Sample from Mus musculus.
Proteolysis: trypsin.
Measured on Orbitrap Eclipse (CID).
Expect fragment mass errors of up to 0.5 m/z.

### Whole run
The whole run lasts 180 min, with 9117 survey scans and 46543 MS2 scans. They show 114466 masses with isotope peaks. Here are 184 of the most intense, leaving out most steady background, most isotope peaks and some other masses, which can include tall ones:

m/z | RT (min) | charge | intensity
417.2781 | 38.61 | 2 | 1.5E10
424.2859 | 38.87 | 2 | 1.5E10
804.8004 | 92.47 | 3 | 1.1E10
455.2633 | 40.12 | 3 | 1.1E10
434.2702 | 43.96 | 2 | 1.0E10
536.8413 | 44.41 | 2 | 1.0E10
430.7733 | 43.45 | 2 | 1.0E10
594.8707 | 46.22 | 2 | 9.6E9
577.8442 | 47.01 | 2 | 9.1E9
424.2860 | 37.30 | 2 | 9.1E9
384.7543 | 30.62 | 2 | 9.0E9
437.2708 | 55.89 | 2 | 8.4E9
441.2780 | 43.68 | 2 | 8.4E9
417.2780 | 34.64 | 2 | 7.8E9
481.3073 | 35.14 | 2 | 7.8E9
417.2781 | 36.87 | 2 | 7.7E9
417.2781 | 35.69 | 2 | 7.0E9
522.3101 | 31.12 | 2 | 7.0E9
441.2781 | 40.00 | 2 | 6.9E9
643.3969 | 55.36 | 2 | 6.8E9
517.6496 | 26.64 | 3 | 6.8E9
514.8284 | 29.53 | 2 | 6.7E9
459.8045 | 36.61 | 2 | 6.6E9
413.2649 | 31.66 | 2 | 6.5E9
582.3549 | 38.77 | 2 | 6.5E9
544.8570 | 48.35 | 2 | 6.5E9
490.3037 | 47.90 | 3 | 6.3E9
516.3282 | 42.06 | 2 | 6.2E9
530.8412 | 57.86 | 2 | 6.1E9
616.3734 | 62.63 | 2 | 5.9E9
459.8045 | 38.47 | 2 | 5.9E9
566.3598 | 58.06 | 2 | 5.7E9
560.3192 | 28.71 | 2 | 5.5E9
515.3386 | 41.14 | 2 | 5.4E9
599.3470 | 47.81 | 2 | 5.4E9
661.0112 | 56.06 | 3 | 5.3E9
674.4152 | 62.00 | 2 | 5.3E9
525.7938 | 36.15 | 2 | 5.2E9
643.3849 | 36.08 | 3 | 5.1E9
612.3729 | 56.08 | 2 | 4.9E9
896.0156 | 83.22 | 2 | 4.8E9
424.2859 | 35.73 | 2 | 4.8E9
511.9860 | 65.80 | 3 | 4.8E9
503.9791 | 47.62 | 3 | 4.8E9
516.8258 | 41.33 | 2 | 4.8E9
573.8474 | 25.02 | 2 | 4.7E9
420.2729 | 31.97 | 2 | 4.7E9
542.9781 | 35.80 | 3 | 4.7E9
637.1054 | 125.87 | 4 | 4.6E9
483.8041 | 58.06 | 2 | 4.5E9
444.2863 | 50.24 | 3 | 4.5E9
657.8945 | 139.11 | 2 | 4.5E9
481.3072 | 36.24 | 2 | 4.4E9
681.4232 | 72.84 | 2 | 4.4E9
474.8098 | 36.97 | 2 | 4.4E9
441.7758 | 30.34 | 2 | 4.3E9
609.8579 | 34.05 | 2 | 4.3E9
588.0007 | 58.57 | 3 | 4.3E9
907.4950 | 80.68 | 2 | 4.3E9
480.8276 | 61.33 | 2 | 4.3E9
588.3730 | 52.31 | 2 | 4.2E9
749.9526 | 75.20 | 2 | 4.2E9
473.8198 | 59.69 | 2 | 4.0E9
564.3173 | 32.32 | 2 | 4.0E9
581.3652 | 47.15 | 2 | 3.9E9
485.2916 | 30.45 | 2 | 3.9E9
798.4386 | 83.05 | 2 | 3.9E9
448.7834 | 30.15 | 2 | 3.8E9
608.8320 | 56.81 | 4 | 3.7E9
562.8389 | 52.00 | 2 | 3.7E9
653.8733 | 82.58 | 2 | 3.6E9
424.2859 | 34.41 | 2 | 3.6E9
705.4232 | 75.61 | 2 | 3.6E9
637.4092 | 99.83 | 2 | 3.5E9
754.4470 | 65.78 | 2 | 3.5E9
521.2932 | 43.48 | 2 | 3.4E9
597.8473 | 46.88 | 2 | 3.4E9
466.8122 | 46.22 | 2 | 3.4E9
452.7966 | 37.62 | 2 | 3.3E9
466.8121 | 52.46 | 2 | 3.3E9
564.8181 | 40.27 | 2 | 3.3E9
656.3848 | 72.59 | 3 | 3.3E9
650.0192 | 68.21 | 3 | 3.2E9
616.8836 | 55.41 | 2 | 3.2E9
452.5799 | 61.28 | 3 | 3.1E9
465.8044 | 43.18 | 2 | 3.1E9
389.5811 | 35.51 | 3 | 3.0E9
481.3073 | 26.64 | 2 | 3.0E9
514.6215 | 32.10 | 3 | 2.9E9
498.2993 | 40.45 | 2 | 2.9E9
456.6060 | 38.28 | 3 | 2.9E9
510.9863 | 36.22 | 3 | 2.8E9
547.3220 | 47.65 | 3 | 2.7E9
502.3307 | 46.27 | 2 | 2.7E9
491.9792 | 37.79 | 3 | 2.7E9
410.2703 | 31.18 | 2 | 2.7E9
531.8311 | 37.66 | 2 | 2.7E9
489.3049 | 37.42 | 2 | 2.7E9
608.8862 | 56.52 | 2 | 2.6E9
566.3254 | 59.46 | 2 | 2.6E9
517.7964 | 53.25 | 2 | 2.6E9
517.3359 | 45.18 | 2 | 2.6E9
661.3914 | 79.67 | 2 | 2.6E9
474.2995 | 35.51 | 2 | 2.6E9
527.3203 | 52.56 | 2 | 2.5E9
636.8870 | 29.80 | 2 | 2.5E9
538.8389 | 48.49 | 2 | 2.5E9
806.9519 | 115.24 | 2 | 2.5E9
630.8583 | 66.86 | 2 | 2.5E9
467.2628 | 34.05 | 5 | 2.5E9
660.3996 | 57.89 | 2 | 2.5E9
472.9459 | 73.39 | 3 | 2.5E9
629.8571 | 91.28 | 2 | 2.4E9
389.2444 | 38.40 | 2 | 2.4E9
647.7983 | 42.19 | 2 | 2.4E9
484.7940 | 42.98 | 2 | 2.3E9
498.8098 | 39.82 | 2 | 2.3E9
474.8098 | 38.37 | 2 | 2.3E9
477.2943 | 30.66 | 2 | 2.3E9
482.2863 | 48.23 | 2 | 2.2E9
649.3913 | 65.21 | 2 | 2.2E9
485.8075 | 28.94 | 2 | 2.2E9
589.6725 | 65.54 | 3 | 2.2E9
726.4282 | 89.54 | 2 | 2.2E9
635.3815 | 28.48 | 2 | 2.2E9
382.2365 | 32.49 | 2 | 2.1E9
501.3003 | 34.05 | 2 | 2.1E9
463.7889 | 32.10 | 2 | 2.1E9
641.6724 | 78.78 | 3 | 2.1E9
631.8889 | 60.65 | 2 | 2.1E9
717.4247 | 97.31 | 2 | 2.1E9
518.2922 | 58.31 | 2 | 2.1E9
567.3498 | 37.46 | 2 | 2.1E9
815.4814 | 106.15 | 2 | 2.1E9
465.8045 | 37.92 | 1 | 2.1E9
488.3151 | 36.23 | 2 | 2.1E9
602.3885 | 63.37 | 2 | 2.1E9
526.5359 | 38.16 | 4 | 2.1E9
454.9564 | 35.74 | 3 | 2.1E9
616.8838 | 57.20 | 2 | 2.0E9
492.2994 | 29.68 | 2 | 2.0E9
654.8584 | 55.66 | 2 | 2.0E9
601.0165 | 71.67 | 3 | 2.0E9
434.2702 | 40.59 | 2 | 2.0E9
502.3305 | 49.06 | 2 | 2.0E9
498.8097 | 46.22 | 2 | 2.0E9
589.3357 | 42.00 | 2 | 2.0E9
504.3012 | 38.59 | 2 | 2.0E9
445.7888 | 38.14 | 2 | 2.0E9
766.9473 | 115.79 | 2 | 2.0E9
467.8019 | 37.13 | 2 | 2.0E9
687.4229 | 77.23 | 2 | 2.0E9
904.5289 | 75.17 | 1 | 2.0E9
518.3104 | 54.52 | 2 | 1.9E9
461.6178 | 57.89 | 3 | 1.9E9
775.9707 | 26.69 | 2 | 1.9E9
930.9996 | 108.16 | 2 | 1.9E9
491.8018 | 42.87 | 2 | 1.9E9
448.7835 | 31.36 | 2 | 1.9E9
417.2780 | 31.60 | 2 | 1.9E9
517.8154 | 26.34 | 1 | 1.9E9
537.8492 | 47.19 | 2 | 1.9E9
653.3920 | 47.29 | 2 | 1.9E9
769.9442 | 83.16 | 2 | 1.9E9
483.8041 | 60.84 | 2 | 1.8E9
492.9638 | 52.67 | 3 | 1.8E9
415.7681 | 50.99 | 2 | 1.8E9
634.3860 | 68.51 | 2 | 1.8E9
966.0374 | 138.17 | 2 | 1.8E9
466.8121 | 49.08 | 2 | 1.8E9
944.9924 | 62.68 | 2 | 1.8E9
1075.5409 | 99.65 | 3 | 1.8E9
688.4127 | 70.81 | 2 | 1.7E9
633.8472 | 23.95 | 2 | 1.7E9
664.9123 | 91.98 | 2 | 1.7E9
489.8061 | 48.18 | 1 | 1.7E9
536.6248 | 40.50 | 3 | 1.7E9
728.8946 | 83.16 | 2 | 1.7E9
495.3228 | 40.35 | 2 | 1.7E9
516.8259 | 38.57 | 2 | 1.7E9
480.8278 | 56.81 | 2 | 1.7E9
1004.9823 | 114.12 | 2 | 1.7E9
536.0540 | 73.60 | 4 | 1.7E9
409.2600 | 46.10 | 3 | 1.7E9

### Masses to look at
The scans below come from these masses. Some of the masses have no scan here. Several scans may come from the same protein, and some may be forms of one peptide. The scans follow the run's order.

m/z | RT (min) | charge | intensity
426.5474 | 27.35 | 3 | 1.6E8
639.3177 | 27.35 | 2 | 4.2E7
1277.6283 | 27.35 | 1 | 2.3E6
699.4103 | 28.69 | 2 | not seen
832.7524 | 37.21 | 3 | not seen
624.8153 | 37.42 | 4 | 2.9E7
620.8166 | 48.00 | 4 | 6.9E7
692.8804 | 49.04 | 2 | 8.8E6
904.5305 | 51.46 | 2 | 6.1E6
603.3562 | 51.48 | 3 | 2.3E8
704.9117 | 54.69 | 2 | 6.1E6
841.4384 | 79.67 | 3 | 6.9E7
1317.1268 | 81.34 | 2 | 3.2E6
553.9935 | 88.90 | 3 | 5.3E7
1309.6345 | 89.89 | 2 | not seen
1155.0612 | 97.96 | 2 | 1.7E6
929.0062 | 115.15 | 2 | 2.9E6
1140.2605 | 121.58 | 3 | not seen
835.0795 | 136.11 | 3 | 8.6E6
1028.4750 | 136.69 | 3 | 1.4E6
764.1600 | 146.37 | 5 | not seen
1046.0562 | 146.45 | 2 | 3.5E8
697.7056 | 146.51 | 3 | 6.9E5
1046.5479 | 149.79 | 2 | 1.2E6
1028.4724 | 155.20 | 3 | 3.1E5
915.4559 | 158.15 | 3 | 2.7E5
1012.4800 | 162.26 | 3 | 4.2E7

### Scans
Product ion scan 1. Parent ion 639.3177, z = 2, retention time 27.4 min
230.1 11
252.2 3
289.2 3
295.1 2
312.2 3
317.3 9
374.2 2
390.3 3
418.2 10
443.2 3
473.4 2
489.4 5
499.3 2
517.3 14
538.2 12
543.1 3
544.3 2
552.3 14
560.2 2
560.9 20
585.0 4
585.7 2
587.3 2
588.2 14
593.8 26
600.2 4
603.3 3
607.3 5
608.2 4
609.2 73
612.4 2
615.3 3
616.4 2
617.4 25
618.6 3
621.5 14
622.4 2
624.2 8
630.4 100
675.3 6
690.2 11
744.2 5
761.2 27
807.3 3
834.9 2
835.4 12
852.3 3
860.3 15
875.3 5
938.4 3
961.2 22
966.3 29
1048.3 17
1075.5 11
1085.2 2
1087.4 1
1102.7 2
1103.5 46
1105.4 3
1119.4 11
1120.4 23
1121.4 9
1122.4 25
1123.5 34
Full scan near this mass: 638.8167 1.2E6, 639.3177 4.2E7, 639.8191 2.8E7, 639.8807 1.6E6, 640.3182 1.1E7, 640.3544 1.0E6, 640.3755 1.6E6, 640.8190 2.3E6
Rank 1: [+229.1629]-STVASC[+57.0215]MHR
Confidence: near certain
Alternative assignments: none close
From: Calcium/calmodulin-dependent protein kinase type II subunit alpha (Camk2a, P11798)
Peak identities: 312.2 is y2; 443.2 is y3; 603.3 is y4; 690.2 is y5; 761.2 is y6; 860.3 is y7; 961.2 is y8; 317.3 is b1; 418.2 is b2; 517.3 is b3; 588.2 is b4; 675.3 is b5; 835.4 is b6; 966.3 is b7; 1103.5 is b8; 552.3 is b8++; 295.1 is y2-NH3; 744.2 is y6-NH3; 499.3 is b3-H2O; 289.2 is a1; 390.3 is a2; 489.4 is a3; 938.4 is a7; 1075.5 is a8; 630.4 is prec-H2O++

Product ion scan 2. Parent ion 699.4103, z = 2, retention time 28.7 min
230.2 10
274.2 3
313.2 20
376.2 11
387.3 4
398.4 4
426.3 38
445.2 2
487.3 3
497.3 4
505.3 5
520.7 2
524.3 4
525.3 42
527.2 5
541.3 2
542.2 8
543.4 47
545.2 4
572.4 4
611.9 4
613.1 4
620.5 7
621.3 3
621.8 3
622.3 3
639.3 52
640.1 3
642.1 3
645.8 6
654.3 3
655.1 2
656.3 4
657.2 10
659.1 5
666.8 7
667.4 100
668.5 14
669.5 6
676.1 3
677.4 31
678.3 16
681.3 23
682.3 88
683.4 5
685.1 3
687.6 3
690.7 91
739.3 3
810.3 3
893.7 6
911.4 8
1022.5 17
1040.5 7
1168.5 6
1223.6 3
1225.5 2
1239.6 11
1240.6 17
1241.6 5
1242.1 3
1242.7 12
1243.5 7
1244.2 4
Rank 1: [+229.1629]-TRTAYAEK[+229.1629]
Confidence: very likely
Alternative assignments: none close
From: Glycerol-3-phosphate phosphatase (Pgp, Q8CHP8)
Peak identities: 376.2 is y1; 505.3 is y2; 739.3 is y4; 810.3 is y5; 911.4 is y6; 1022.5 is b7; 525.3 is y7-H2O++; 690.7 is prec-H2O++

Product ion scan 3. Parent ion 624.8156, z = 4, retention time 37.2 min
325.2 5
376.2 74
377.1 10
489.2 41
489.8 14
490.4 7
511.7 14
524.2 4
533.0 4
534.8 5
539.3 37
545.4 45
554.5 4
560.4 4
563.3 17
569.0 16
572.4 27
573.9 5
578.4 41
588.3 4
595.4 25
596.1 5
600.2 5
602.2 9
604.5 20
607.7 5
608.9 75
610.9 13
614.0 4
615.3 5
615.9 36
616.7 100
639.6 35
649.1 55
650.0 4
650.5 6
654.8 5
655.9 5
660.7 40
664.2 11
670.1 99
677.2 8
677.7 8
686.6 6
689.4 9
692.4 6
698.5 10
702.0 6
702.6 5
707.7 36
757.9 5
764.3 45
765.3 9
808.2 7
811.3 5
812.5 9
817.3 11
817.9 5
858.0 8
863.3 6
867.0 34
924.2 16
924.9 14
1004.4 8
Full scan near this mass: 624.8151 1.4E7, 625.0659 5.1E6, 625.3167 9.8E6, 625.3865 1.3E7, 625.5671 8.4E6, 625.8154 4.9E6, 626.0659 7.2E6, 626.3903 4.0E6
Rank 1: [+229.1629]-STVASC[+57.0215]M[+15.9949]HRQETVDC[+57.0215]LK[+229.1629]
Confidence: near certain
Alternative assignments: none close
From: Calcium/calmodulin-dependent protein kinase type II subunit alpha (Camk2a, P11798)
Peak identities: 376.2 is y1; 489.2 is y2; 649.1 is y3; 325.2 is y3++; 764.3 is y4; 863.3 is y5; 689.4 is y9++; 660.7 is y14+++; 588.3 is b4; 511.7 is b11+++; 545.4 is b12+++; 867.0 is b13++; 578.4 is b13+++; 924.2 is b14++; 616.7 is b14+++; 1004.4 is b15++; 670.1 is b15+++; 707.7 is b16+++; 817.3 is b12++ or b6-H2O; 377.1 is y1 isotope; 650.0 is y3 isotope; 765.3 is y4 isotope

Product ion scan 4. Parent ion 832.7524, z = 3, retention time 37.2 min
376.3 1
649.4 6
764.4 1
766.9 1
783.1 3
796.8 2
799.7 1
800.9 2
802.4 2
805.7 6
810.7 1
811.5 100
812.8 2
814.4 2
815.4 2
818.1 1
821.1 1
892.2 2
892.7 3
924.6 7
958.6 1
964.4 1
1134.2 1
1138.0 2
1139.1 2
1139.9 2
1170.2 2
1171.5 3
Rank 1: [+229.1629]-STVASC[+57.0215]M[+15.9949]HRQETVDC[+57.0215]LK[+229.1629]
Confidence: very likely
Alternative assignments: none close
From: Calcium/calmodulin-dependent protein kinase type II subunit alpha (Camk2a, P11798)
Peak identities: 649.4 is y3; 924.6 is b14++

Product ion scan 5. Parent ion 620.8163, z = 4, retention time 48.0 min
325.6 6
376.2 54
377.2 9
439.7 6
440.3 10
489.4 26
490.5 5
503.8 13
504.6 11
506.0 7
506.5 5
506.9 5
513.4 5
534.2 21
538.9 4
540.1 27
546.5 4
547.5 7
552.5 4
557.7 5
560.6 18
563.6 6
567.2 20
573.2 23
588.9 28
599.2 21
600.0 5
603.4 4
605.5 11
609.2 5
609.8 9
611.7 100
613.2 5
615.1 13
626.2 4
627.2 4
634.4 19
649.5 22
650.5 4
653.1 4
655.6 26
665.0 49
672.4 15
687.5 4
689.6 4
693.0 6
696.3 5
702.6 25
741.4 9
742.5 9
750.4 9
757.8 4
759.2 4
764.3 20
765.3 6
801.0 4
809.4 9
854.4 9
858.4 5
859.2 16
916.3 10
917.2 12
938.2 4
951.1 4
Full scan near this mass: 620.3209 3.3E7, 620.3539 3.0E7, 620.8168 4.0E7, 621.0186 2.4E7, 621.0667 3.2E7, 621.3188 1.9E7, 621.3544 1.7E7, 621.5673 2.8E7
Against scan 3, this peptide measures about 16.00 Da lighter. Shared peaks include that scan's y1, y2, y3, y4 and y9++. Moved by the same mass, divided by the ion's charge: that scan's b13++ to 859.2, b13+++ to 573.2, b14++ to 916.3, b15+++ to 665.0, b16+++ to 702.6.
Rank 1: [+229.1629]-STVASC[+57.0215]MHRQETVDC[+57.0215]LK[+229.1629]
Confidence: near certain
Alternative assignments: none close
From: Calcium/calmodulin-dependent protein kinase type II subunit alpha (Camk2a, P11798)
Peak identities: 376.2 is y1; 489.4 is y2; 649.5 is y3; 764.3 is y4; 689.6 is y9++; 655.6 is y14+++; 552.5 is b8++; 809.4 is b12++; 859.2 is b13++; 573.2 is b13+++; 916.3 is b14++; 665.0 is b15+++; 702.6 is b16+++; 611.7 is y8++ or b14+++; 377.2 is y1 isotope; 490.5 is y2 isotope; 650.5 is y3 isotope; 765.3 is y4 isotope

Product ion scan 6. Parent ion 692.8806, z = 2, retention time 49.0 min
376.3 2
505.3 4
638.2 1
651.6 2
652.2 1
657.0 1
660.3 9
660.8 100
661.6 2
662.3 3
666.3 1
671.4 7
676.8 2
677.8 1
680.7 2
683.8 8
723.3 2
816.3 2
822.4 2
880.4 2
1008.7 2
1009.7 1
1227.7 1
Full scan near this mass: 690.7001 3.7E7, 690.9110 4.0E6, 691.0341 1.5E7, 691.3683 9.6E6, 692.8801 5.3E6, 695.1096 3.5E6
Rank 1: [+229.1629]-M[+15.9949]SVVW[+31.9898]EK[+229.1629]
Confidence: toss-up
Alternative assignments: none close
From: Dihydropyrimidinase-related protein 4 (Dpysl4, O35098), if the peptide is right
Peak identities: 376.3 is y1; 505.3 is y2; 723.3 is y3; 662.3 is b4; 880.4 is b5; 683.8 is prec-H2O++

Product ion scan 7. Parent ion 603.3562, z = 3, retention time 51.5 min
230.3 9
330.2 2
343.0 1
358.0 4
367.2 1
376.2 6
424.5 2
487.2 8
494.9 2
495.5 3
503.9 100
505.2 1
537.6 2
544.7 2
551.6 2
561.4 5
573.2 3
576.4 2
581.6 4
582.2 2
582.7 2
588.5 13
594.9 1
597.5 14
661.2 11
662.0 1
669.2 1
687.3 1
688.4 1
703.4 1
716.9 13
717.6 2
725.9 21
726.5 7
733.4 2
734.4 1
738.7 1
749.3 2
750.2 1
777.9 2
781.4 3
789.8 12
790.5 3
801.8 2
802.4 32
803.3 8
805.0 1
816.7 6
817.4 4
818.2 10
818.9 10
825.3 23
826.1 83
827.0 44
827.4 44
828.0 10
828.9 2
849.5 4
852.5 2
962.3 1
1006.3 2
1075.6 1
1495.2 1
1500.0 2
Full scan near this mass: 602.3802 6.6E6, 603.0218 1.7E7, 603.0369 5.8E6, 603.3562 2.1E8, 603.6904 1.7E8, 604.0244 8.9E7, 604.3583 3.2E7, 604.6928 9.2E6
Rank 1: [+229.1629]-QETVDC[+57.0215]LK[+229.1629]K[+229.1629]
Confidence: near certain
Alternative assignments: none close
From: Calcium/calmodulin-dependent protein kinase type II subunit alpha (Camk2a, P11798) (or a close relative)
Peak identities: 376.2 is y1; 503.9 is y4++; 561.4 is y5++; 661.2 is y7++; 725.9 is y8++; 358.0 is b1; 487.2 is b2; 588.5 is b3; 802.4 is b5; 494.9 is y4-H2O++; 716.9 is b8++ or y8-H2O++; 597.5 is prec-H2O+++; 803.3 is b5 isotope

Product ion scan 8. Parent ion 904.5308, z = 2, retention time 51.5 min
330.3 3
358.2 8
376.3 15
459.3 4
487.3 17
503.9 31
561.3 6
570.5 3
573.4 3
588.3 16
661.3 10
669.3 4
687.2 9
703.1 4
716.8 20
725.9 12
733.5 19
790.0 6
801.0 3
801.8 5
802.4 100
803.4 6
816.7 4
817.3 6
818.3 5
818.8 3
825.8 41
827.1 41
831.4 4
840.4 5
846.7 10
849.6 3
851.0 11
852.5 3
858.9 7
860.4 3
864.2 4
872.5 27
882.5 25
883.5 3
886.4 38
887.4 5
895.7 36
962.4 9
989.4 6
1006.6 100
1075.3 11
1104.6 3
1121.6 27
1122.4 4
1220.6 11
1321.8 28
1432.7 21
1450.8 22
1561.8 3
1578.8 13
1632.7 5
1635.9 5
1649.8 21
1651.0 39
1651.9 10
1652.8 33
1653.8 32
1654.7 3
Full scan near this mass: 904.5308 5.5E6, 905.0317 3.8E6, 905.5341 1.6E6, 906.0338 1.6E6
The same neutral mass as scan 7, in a different charge state and at about the same time. Recurring here: that scan's b2, b3, b5, y1, y4++, y5++, y7++ and y8++.
Rank 1: [+229.1629]-QETVDC[+57.0215]LK[+229.1629]K[+229.1629]
Confidence: near certain
Alternative assignments: none close
From: Calcium/calmodulin-dependent protein kinase type II subunit alpha (Camk2a, P11798) (or a close relative)
Peak identities: 376.3 is y1; 733.5 is y2; 846.7 is y3; 1006.6 is y4; 503.9 is y4++; 1121.6 is y5; 561.3 is y5++; 1220.6 is y6; 1321.8 is y7; 661.3 is y7++; 1450.8 is y8; 725.9 is y8++; 358.2 is b1; 487.3 is b2; 588.3 is b3; 802.4 is b5; 962.4 is b6; 1432.7 is b8; 1104.6 is y5-NH3; 669.3 is b4-H2O; 330.3 is a1; 459.3 is a2; 716.8 is b8++ or y8-H2O++; 895.7 is prec-H2O++; 803.4 is b5 isotope; 1122.4 is y5 isotope

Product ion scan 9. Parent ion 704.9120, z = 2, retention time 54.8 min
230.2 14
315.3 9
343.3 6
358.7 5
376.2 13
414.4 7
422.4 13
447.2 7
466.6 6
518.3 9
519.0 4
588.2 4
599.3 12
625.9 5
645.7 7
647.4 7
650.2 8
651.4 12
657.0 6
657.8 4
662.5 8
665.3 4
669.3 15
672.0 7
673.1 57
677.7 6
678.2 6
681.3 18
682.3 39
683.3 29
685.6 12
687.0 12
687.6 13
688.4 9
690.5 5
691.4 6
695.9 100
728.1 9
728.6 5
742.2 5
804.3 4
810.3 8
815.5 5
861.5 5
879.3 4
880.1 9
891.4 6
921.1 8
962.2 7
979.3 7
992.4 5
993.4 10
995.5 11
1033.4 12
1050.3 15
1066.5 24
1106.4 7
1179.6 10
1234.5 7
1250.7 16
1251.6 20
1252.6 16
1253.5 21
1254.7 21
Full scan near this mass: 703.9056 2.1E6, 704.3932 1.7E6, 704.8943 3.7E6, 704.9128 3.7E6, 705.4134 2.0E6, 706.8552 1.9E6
Rank 1: [+229.1629]-LAGQEYAAK[+229.1629]
Confidence: near certain
Alternative assignments: none close
From: Calcium/calmodulin-dependent protein kinase type II subunit alpha (Camk2a, P11798)
Peak identities: 376.2 is y1; 447.2 is y2; 518.3 is y3; 681.3 is y4; 810.3 is y5; 995.5 is y7; 1066.5 is y8; 343.3 is b1; 414.4 is b2; 599.3 is b4; 891.4 is b6; 1033.4 is b8; 315.3 is a1; 695.9 is prec-H2O++

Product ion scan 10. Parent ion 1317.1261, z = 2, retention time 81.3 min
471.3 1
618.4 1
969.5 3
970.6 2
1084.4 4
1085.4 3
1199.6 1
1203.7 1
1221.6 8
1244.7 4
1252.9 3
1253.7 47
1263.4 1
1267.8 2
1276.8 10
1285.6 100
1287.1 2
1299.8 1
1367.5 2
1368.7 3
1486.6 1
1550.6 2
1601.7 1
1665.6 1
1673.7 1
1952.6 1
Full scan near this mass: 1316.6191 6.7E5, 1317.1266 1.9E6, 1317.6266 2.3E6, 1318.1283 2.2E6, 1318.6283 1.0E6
Rank 1: [+229.1629]-LQM[+15.9949]PVMGM[+31.9898]TPADDFC[+57.0215]QGTK[+229.1629]
Confidence: long shot
Alternative assignments: [+229.1629]-LQM[+15.9949]PVM[+31.9898]GMTPADDFC[+57.0215]QGTK[+229.1629], long shot
From: Dihydropyrimidinase-related protein 4 (Dpysl4, O35098), if the peptide is right
Peak identities for the leading candidate: 969.5 is y6; 1084.4 is y7; 1199.6 is y8; 1367.5 is y10; 471.3 is b2; 618.4 is b3; 1253.7 is y9-NH3; 970.6 is y6 isotope; 1085.4 is y7 isotope

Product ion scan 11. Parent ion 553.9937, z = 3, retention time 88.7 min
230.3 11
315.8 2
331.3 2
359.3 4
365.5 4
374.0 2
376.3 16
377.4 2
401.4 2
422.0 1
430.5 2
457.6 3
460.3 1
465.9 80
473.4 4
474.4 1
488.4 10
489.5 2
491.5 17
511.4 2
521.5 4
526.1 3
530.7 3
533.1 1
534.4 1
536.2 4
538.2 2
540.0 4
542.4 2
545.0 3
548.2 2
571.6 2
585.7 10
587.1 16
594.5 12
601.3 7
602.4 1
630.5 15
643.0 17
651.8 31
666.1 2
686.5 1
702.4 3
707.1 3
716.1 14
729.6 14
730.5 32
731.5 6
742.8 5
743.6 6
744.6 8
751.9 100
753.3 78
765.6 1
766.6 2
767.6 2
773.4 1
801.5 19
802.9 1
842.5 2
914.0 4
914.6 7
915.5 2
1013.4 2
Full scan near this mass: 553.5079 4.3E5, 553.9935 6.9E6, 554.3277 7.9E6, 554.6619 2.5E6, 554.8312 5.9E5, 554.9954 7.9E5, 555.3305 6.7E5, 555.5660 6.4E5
Rank 1: [+229.1629]-EELEALVRDK[+229.1629]
Confidence: near certain
Alternative assignments: none close
From: Dihydropyrimidinase-related protein 4 (Dpysl4, O35098)
Peak identities: 376.3 is y1; 491.5 is y2; 465.9 is y6++; 530.7 is y7++; 587.1 is y8++; 651.8 is y9++; 488.4 is b2; 601.3 is b3; 730.5 is b4; 801.5 is b5; 401.4 is b5++; 914.6 is b6; 585.7 is b8++; 473.4 is y2-H2O; 630.5 is y3-NH3; 729.6 is y4-NH3; 521.5 is y7-H2O++; 377.4 is y1 isotope; 474.4 is y2-H2O isotope; 489.5 is b2 isotope; 602.4 is b3 isotope; 731.5 is b4 isotope; 915.5 is b6 isotope

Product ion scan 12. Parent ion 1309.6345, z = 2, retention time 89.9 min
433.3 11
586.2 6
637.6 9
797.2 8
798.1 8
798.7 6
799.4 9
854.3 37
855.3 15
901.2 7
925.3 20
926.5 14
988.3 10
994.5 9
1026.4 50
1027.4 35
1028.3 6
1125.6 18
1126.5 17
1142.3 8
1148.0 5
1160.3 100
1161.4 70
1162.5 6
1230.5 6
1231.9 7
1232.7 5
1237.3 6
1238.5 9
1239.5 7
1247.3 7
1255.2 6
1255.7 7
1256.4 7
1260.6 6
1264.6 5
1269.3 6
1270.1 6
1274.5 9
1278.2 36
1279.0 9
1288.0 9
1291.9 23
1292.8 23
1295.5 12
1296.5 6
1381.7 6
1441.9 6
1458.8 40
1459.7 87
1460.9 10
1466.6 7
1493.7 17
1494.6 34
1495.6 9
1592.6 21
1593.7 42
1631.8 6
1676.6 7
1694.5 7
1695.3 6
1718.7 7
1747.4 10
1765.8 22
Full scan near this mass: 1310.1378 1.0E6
Rank 1: [+229.1629]-AGGGGGGGGGSSGDYGLVTAGC[+57.0215]GFGK[+229.1629]
Confidence: near certain
Alternative assignments: none close
From: Protein phosphatase PTC7 homolog (Pptc7, Q6NVE9)
Peak identities: 433.3 is y2; 797.2 is y5; 854.3 is y6; 925.3 is y7; 1026.4 is y8; 1125.6 is y9; 1238.5 is y10; 1295.5 is y11; 1458.8 is y12; 586.2 is b6; 901.2 is b11; 988.3 is b12; 1160.3 is b14; 1493.7 is b17; 1592.6 is b18; 1142.3 is b14-H2O; 1676.6 is b19-NH3; 855.3 is y6 isotope; 926.5 is y7 isotope; 1027.4 is y8 isotope; 1161.4 is b14 isotope; 1239.5 is y10 isotope; 1296.5 is y11 isotope

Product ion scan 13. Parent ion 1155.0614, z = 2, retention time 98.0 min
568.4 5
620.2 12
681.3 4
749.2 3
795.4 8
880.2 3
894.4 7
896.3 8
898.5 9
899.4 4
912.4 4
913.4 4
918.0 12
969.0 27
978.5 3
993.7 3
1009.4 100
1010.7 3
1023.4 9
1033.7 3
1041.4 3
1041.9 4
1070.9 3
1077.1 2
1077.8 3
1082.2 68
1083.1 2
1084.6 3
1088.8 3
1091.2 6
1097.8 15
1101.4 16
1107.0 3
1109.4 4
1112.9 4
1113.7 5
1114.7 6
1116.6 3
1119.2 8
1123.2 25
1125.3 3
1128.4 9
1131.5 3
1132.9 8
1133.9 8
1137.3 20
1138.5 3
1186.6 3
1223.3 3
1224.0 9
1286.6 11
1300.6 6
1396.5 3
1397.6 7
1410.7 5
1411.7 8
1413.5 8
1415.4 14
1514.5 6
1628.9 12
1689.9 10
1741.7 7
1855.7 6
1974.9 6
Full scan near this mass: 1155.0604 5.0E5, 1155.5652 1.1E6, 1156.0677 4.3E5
Rank 1: [+229.1629]-SHNLNVEYNIFEGVEC[+57.0215]R
Confidence: near certain
Alternative assignments: none close
From: Dihydropyrimidinase-related protein 4 (Dpysl4, O35098)
Peak identities: 620.2 is y5; 749.2 is y6; 896.3 is y7; 1009.4 is y8; 1123.2 is y9; 1286.6 is y10; 1415.4 is y11; 1514.5 is y12; 1628.9 is y13; 1741.7 is y14; 1855.7 is y15; 568.4 is b3; 681.3 is b4; 795.4 is b5; 894.4 is b6; 1023.4 is b7; 1186.6 is b8; 1300.6 is b9; 1413.5 is b10; 1689.9 is b12; 1397.6 is y11-H2O; 1396.5 is b10-NH3

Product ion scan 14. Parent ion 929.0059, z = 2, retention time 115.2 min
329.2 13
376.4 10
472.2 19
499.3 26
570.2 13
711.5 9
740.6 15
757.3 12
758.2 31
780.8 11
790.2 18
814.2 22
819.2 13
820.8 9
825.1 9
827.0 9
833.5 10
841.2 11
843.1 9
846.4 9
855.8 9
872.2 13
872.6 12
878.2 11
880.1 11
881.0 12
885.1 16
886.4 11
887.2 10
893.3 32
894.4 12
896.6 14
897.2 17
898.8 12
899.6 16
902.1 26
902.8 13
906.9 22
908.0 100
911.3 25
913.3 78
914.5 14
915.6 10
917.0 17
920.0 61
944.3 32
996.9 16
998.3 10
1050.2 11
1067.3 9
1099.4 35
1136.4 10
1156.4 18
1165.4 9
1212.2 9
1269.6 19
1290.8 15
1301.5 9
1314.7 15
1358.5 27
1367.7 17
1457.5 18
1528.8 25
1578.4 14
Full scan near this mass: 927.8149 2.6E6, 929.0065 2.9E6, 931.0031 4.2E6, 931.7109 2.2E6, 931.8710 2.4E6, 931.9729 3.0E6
Rank 1: [+229.1629]-VAVGSDADLVIW[+15.9949]NPR
Confidence: toss-up
Alternative assignments: [+229.1629]-VAVGSDADLVIWNP[+15.9949]R, long shot
From: Dihydropyrimidinase-related protein 4 (Dpysl4, O35098), if the peptide is right
Peak identities for the leading candidate: 913.3 is y7; 1099.4 is y9; 1301.5 is y11; 1358.5 is y12; 1457.5 is y13; 329.2 is b1; 499.3 is b3; 758.2 is b6; 944.3 is b8; 1156.4 is b10; 1269.6 is b11; 570.2 is y4-H2O; 920.0 is prec-H2O++

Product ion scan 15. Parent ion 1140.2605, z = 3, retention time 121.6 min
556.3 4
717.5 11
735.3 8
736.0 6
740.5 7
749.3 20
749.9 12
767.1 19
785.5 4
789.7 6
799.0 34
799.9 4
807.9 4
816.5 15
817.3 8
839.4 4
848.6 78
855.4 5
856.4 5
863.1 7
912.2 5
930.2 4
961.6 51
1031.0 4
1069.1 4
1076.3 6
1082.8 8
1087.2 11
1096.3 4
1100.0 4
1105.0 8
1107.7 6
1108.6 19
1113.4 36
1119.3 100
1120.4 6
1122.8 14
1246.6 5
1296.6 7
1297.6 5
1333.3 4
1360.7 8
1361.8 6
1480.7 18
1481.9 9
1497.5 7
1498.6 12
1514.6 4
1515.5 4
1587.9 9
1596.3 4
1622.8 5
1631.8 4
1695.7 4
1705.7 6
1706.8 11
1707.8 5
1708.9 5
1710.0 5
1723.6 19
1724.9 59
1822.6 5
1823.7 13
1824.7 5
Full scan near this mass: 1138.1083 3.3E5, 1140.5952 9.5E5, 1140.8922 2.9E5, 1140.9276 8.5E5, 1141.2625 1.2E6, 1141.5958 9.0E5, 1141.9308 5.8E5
Rank 1: [+229.1629]-AALAGGTTM[+15.9949]ILDHVFPDAGVSLLAAYEQWR
Confidence: toss-up
Alternative assignments: none close
From: Dihydropyrimidinase-related protein 4 (Dpysl4, O35098), if the peptide is right
Peak identities: 961.6 is y17++; 556.3 is b4; 1360.7 is b12; 749.3 is b13++; 799.0 is b14++; 1622.8 is b29++; 1361.8 is b12 isotope

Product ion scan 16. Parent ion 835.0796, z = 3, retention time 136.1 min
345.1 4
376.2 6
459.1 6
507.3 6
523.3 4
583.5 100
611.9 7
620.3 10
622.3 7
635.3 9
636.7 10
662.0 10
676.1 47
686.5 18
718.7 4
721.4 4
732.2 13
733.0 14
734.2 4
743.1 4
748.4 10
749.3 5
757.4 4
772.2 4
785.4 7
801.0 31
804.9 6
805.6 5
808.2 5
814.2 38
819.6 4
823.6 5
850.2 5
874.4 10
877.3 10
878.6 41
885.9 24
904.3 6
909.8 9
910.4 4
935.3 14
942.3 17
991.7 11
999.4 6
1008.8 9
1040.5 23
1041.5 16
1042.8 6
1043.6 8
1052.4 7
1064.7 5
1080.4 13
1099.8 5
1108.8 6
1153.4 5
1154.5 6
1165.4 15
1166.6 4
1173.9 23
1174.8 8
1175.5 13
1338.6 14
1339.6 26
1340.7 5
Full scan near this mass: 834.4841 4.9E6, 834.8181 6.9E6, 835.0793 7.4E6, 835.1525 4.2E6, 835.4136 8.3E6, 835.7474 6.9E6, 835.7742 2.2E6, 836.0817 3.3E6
Rank 1: [+229.1629]-DRC[+57.0215]QC[+57.0215]TDGQIYEIFSLIR
Confidence: near certain
Alternative assignments: none close
From: Dihydropyrimidinase-related protein 4 (Dpysl4, O35098)
Peak identities: 635.3 is y5; 748.4 is y6; 877.3 is y7; 1040.5 is y8; 1338.6 is y11; 1080.4 is y17++; 345.1 is b1; 1165.4 is b7; 583.5 is b7++; 611.9 is b8++; 676.1 is b9++; 732.2 is b10++; 814.2 is b11++; 878.6 is b12++; 935.3 is b13++; 1008.8 is b14++; 1108.8 is b16++; 772.2 is b4-NH3; 999.4 is b14-H2O++; 749.3 is y6 isotope; 1041.5 is y8 isotope

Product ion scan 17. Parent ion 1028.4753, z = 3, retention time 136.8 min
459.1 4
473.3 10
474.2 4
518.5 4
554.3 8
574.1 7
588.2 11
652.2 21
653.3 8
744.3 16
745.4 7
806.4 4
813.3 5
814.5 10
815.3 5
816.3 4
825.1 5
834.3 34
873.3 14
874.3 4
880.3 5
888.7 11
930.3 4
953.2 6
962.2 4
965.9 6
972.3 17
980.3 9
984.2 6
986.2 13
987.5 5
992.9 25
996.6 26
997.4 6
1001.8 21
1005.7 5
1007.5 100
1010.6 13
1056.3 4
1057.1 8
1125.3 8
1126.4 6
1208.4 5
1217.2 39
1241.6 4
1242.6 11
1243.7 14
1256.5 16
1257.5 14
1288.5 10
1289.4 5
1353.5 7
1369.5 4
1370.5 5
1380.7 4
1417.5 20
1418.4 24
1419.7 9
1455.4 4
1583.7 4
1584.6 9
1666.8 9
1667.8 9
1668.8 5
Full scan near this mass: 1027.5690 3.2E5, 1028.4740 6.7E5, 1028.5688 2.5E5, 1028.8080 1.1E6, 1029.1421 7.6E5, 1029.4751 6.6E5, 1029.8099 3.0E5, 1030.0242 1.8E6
Rank 1: [+229.1629]-M[+15.9949]C[+57.0215]DPGM[+31.9898]TAFEPEALGNLVEGLDFHR
Confidence: likely
Alternative assignments: [+229.1629]-MC[+57.0215]DP[+15.9949]GM[+31.9898]TAFEPEALGNLVEGLDFHR, long shot
From: Calcium/calmodulin-dependent protein kinase type II subunit alpha (Camk2a, P11798)
Peak identities for the leading candidate: 459.1 is y3; 574.1 is y4; 744.3 is y6; 873.3 is y7; 1256.5 is y11; 1369.5 is y12; 1666.8 is y15; 834.3 is y15++; 1007.5 is y18++; 652.2 is b3; 806.4 is b5; 1288.5 is b9; 1417.5 is b10; 813.3 is b12-H2O++; 972.3 is y8 or y17++; 653.3 is b3 isotope; 745.4 is y6 isotope; 874.3 is y7 isotope; 1257.5 is y11 isotope; 1289.4 is b9 isotope; 1667.8 is y15 isotope

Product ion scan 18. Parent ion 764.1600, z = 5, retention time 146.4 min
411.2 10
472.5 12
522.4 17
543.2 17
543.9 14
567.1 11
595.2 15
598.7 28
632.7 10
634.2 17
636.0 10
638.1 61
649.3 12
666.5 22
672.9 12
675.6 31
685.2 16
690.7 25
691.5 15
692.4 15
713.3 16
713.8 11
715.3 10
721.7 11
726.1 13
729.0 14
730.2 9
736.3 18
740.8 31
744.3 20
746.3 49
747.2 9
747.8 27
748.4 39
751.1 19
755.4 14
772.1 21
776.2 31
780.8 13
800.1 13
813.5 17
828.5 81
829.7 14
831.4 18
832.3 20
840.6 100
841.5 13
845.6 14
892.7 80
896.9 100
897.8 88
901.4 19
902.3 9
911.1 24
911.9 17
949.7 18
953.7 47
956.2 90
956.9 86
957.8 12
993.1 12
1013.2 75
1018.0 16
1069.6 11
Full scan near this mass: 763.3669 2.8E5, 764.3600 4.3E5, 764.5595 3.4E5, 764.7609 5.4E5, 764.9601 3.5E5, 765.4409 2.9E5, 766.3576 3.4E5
Rank 1: [+229.1629]-EYYSEADASHC[+57.0215]IQQILEAVLHC[+47.9847]HQM[+15.9949]GVVHR
Confidence: likely
Alternative assignments: none close
From: Calcium/calmodulin-dependent protein kinase type II subunit alpha (Camk2a, P11798) (or a close relative), if the peptide is right
Peak identities: 411.2 is y3; 567.1 is y5; 840.6 is y14++; 896.9 is y15++; 953.7 is y16++; 522.4 is b2; 901.4 is b5; 828.5 is b12++; 892.7 is b13++; 956.9 is b14++; 1013.2 is b15++; 1069.6 is b16++; 902.3 is b5 isotope

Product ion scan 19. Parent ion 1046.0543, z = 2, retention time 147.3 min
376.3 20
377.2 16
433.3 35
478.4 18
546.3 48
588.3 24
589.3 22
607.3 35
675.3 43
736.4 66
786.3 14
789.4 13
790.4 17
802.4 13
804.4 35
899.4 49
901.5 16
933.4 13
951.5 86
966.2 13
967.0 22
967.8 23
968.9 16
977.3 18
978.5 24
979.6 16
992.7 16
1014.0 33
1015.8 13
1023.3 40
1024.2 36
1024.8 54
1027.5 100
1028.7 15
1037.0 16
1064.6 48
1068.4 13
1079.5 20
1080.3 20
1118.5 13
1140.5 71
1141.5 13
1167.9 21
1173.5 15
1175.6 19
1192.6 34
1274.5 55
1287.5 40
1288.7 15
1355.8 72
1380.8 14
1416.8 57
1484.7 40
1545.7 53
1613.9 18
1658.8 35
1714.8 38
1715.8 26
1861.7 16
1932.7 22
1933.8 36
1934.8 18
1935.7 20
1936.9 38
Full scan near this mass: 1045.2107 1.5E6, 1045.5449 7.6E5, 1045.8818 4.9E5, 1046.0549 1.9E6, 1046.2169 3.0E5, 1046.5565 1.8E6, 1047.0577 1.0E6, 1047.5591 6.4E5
Rank 1: [+229.1629]-FTEEYQLFEELGK[+229.1629]
Confidence: near certain
Alternative assignments: none close
From: Calcium/calmodulin-dependent protein kinase type II subunit alpha (Camk2a, P11798)
Peak identities: 376.3 is y1; 433.3 is y2; 546.3 is y3; 675.3 is y4; 804.4 is y5; 951.5 is y6; 1064.6 is y7; 1192.6 is y8; 1355.8 is y9; 1484.7 is y10; 1613.9 is y11; 1714.8 is y12; 377.2 is b1; 478.4 is b2; 607.3 is b3; 736.4 is b4; 899.4 is b5; 1027.5 is b6; 1140.5 is b7; 1287.5 is b8; 1416.8 is b9; 1545.7 is b10; 1658.8 is b11; 1715.8 is b12; 786.3 is y5-H2O; 933.4 is y6-H2O; 1175.6 is y8-NH3; 1037.0 is prec-H2O++; 1028.7 is b6 isotope; 1141.5 is b7 isotope; 1288.7 is b8 isotope

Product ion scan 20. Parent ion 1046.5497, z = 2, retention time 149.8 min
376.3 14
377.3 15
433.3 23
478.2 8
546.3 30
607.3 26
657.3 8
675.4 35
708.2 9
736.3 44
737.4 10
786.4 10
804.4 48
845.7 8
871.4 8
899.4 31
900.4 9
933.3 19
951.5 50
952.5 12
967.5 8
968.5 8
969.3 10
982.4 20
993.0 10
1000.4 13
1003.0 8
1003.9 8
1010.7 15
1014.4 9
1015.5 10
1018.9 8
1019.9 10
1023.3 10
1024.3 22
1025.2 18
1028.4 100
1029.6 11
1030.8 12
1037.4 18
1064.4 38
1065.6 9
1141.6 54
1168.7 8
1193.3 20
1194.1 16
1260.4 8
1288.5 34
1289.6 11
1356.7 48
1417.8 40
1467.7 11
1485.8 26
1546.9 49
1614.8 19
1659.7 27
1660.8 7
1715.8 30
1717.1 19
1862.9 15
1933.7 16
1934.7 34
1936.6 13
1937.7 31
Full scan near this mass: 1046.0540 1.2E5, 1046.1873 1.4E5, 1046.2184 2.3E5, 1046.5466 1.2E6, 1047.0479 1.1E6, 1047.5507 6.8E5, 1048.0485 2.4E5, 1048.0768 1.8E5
Against scan 19, this peptide measures about 0.99 Da heavier. Recurring here: scan 19's b5, y1, y2, y3, y4, y5, y6 and y7.
Rank 1: [+229.1629]-FTEEYQ[+0.9840]LFEELGK[+229.1629]
Confidence: near certain
Alternative assignments: none close
From: Calcium/calmodulin-dependent protein kinase type II subunit alpha (Camk2a, P11798)
Peak identities: 376.3 is y1; 433.3 is y2; 546.3 is y3; 675.4 is y4; 804.4 is y5; 951.5 is y6; 1064.4 is y7; 1356.7 is y9; 1485.8 is y10; 1614.8 is y11; 1715.8 is y12; 377.3 is b1; 478.2 is b2; 607.3 is b3; 736.3 is b4; 899.4 is b5; 1028.4 is b6; 1141.6 is b7; 1288.5 is b8; 1417.8 is b9; 1659.7 is b11; 657.3 is y4-H2O; 786.4 is y5-H2O; 1467.7 is y10-H2O; 871.4 is a5; 1037.4 is prec-H2O++; 737.4 is b4 isotope; 900.4 is b5 isotope; 952.5 is y6 isotope; 1065.6 is y7 isotope; 1289.6 is b8 isotope; 1660.8 is b11 isotope

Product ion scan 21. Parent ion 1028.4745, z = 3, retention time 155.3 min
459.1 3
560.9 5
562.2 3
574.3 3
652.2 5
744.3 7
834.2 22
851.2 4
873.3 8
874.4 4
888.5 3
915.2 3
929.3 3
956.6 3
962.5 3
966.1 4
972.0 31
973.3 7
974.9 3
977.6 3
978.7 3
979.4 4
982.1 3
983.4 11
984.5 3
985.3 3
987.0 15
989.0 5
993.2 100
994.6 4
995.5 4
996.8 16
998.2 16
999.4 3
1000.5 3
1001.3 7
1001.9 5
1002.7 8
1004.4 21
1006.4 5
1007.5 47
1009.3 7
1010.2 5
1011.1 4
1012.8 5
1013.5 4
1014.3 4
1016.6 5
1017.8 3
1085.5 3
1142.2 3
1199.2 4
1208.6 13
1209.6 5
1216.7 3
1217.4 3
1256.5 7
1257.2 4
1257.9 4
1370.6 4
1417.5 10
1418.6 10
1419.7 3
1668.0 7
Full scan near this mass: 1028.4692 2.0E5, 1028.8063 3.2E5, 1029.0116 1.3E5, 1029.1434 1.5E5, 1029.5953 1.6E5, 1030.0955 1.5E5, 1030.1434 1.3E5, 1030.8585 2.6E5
Rank 1: [+229.1629]-M[+15.9949]C[+57.0215]DPGM[+31.9898]TAFEPEALGNLVEGLDFHR
Confidence: long shot
Alternative assignments: none close
From: Calcium/calmodulin-dependent protein kinase type II subunit alpha (Camk2a, P11798), if the peptide is right
Peak identities: 459.1 is y3; 574.3 is y4; 744.3 is y6; 873.3 is y7; 1085.5 is y9; 1256.5 is y11; 834.2 is y15++; 972.0 is y17++; 1007.5 is y18++; 1216.7 is y22++; 652.2 is b3; 1417.5 is b10; 874.4 is y7 isotope; 1418.6 is b10 isotope

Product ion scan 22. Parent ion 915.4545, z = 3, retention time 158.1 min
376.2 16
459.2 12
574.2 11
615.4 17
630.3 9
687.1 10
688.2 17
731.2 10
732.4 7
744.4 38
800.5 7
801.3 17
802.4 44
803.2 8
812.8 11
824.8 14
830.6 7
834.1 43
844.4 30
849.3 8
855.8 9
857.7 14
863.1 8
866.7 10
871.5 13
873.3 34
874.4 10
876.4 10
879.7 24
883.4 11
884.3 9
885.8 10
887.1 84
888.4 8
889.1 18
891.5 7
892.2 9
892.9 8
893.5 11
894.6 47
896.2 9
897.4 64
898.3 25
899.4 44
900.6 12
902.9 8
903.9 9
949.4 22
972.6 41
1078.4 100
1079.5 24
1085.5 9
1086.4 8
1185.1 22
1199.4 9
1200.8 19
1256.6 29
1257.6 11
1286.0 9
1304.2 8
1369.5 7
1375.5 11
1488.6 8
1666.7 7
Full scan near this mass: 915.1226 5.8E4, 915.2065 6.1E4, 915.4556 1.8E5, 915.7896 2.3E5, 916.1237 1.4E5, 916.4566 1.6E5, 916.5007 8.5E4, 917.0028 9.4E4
Rank 1: [+229.1629]-DPGMTAFEPEALGNLVEGLDFHR
Confidence: near certain
Alternative assignments: none close
From: Calcium/calmodulin-dependent protein kinase type II subunit alpha (Camk2a, P11798)
Peak identities: 459.2 is y3; 574.2 is y4; 744.4 is y6; 873.3 is y7; 972.6 is y8; 1085.5 is y9; 1199.4 is y10; 1256.6 is y11; 1369.5 is y12; 1666.7 is y15; 834.1 is y15++; 1200.8 is y22++; 630.3 is b4; 731.2 is b5; 802.4 is b6; 949.4 is b7; 1078.4 is b8; 1375.5 is b11; 688.2 is b11++; 1488.6 is b12; 830.6 is b14++; 887.1 is b15++; 1286.0 is b22++; 803.2 is b6 isotope; 874.4 is y7 isotope; 1079.5 is b8 isotope; 1086.4 is y9 isotope; 1257.6 is y11 isotope

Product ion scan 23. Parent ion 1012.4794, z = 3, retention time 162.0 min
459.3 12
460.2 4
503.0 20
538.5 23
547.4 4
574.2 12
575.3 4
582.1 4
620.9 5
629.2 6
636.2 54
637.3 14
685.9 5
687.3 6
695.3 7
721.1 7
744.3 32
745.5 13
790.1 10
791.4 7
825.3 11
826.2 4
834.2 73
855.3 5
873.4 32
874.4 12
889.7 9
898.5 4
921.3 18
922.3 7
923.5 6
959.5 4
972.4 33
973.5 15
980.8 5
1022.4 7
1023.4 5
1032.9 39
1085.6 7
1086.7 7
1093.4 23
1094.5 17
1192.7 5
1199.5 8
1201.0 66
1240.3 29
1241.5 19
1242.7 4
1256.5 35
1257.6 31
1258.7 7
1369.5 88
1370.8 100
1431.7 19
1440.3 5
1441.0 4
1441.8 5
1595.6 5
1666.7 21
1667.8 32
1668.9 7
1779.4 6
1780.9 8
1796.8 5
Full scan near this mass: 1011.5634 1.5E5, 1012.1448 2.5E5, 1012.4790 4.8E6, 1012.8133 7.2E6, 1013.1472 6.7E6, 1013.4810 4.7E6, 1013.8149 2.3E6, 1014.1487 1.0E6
Compared with scan 22, this peptide measures about 291.07 Da heavier. Shared peaks include scan 22's y4, y6, y7, y8, y9, y10, y11 and y22++. Moved by the same mass, divided by the ion's charge: that scan's b4 to 921.3 (b6 here), b5 to 1022.4 (b7 here), b6 to 1093.4 (b8 here), b8 to 1369.5 (b10 here), b15++ to 1032.9 (b17++ here).
Rank 1: [+229.1629]-MC[+57.0215]DPGMTAFEPEALGNLVEGLDFHR
Confidence: near certain
Alternative assignments: none close
From: Calcium/calmodulin-dependent protein kinase type II subunit alpha (Camk2a, P11798)
Peak identities: 459.3 is y3; 574.2 is y4; 687.3 is y5; 744.3 is y6; 873.4 is y7; 972.4 is y8; 1085.6 is y9; 1199.5 is y10; 1256.5 is y11; 898.5 is y16++; 1201.0 is y22++; 636.2 is b3; 921.3 is b6; 1022.4 is b7; 1093.4 is b8; 1369.5 is b10; 1595.6 is b12; 1032.9 is b17++; 855.3 is y7-H2O; 834.2 is b13++ or y15++; 1666.7 is b13 or y15; 460.2 is y3 isotope; 575.3 is y4 isotope; 637.3 is b3 isotope; 874.4 is y7 isotope; 922.3 is b6 isotope; 973.5 is y8 isotope; 1094.5 is b8 isotope; 1257.6 is y11 isotope

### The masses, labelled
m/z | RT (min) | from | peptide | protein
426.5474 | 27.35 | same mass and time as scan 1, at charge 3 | [+229.1629]-STVASC[+57.0215]MHR | Camk2a
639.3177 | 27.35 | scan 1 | [+229.1629]-STVASC[+57.0215]MHR | Camk2a
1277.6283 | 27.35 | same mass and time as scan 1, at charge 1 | [+229.1629]-STVASC[+57.0215]MHR | Camk2a
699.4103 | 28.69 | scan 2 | [+229.1629]-TRTAYAEK[+229.1629] | Pgp
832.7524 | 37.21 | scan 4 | [+229.1629]-STVASC[+57.0215]M[+15.9949]HRQETVDC[+57.0215]LK[+229.1629] | Camk2a
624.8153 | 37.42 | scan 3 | [+229.1629]-STVASC[+57.0215]M[+15.9949]HRQETVDC[+57.0215]LK[+229.1629] | Camk2a
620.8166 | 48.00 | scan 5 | [+229.1629]-STVASC[+57.0215]MHRQETVDC[+57.0215]LK[+229.1629] | Camk2a
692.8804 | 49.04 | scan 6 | [+229.1629]-M[+15.9949]SVVW[+31.9898]EK[+229.1629] (only a guess) | Dpysl4, if the peptide is right
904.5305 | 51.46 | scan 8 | [+229.1629]-QETVDC[+57.0215]LK[+229.1629]K[+229.1629] | Camk2a (or a close relative)
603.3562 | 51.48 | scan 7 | [+229.1629]-QETVDC[+57.0215]LK[+229.1629]K[+229.1629] | Camk2a (or a close relative)
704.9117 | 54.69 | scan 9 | [+229.1629]-LAGQEYAAK[+229.1629] | Camk2a
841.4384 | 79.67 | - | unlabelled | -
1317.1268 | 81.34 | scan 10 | [+229.1629]-LQM[+15.9949]PVMGM[+31.9898]TPADDFC[+57.0215]QGTK[+229.1629] (only a guess) | Dpysl4, if the peptide is right
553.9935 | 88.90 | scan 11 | [+229.1629]-EELEALVRDK[+229.1629] | Dpysl4
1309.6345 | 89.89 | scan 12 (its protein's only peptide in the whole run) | [+229.1629]-AGGGGGGGGGSSGDYGLVTAGC[+57.0215]GFGK[+229.1629] | Pptc7 (rests on one peptide)
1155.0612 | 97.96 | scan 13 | [+229.1629]-SHNLNVEYNIFEGVEC[+57.0215]R | Dpysl4
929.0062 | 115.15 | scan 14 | [+229.1629]-VAVGSDADLVIW[+15.9949]NPR (uncertain) | Dpysl4, if the peptide is right
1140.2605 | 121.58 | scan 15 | [+229.1629]-AALAGGTTM[+15.9949]ILDHVFPDAGVSLLAAYEQWR (uncertain) | Dpysl4, if the peptide is right
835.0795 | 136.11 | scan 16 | [+229.1629]-DRC[+57.0215]QC[+57.0215]TDGQIYEIFSLIR | Dpysl4
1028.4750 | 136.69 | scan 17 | [+229.1629]-M[+15.9949]C[+57.0215]DPGM[+31.9898]TAFEPEALGNLVEGLDFHR (site uncertain) | Camk2a
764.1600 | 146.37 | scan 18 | [+229.1629]-EYYSEADASHC[+57.0215]IQQILEAVLHC[+47.9847]HQM[+15.9949]GVVHR (uncertain) | Camk2a (or a close relative), if the peptide is right
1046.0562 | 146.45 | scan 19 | [+229.1629]-FTEEYQLFEELGK[+229.1629] | Camk2a
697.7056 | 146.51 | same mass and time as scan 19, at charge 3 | [+229.1629]-FTEEYQLFEELGK[+229.1629] | Camk2a
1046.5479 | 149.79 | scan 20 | [+229.1629]-FTEEYQ[+0.9840]LFEELGK[+229.1629] | Camk2a
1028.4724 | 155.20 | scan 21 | [+229.1629]-M[+15.9949]C[+57.0215]DPGM[+31.9898]TAFEPEALGNLVEGLDFHR (only a guess) | Camk2a, if the peptide is right
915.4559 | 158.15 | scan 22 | [+229.1629]-DPGMTAFEPEALGNLVEGLDFHR | Camk2a
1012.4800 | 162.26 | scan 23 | [+229.1629]-MC[+57.0215]DPGMTAFEPEALGNLVEGLDFHR | Camk2a

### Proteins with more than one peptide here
- Scans 1, 3, 4, 5, 7, 8, 9, 17, 19, 20, 22 and 23: 7 peptides of Calcium/calmodulin-dependent protein kinase type II subunit alpha (Camk2a, P11798). These scans cover residues 9-21, 34-42, 275-292 and 372-396 of its 478 residues. 1 of the peptides could also come from a close relative. Scans 18 and 21 may belong here too.
- Scans 11, 13 and 16: 3 peptides of Dihydropyrimidinase-related protein 4 (Dpysl4, O35098). These scans cover residues 150-159, 172-189 and 424-440 of its 572 residues. Scans 6, 10, 14 and 15 may belong here too.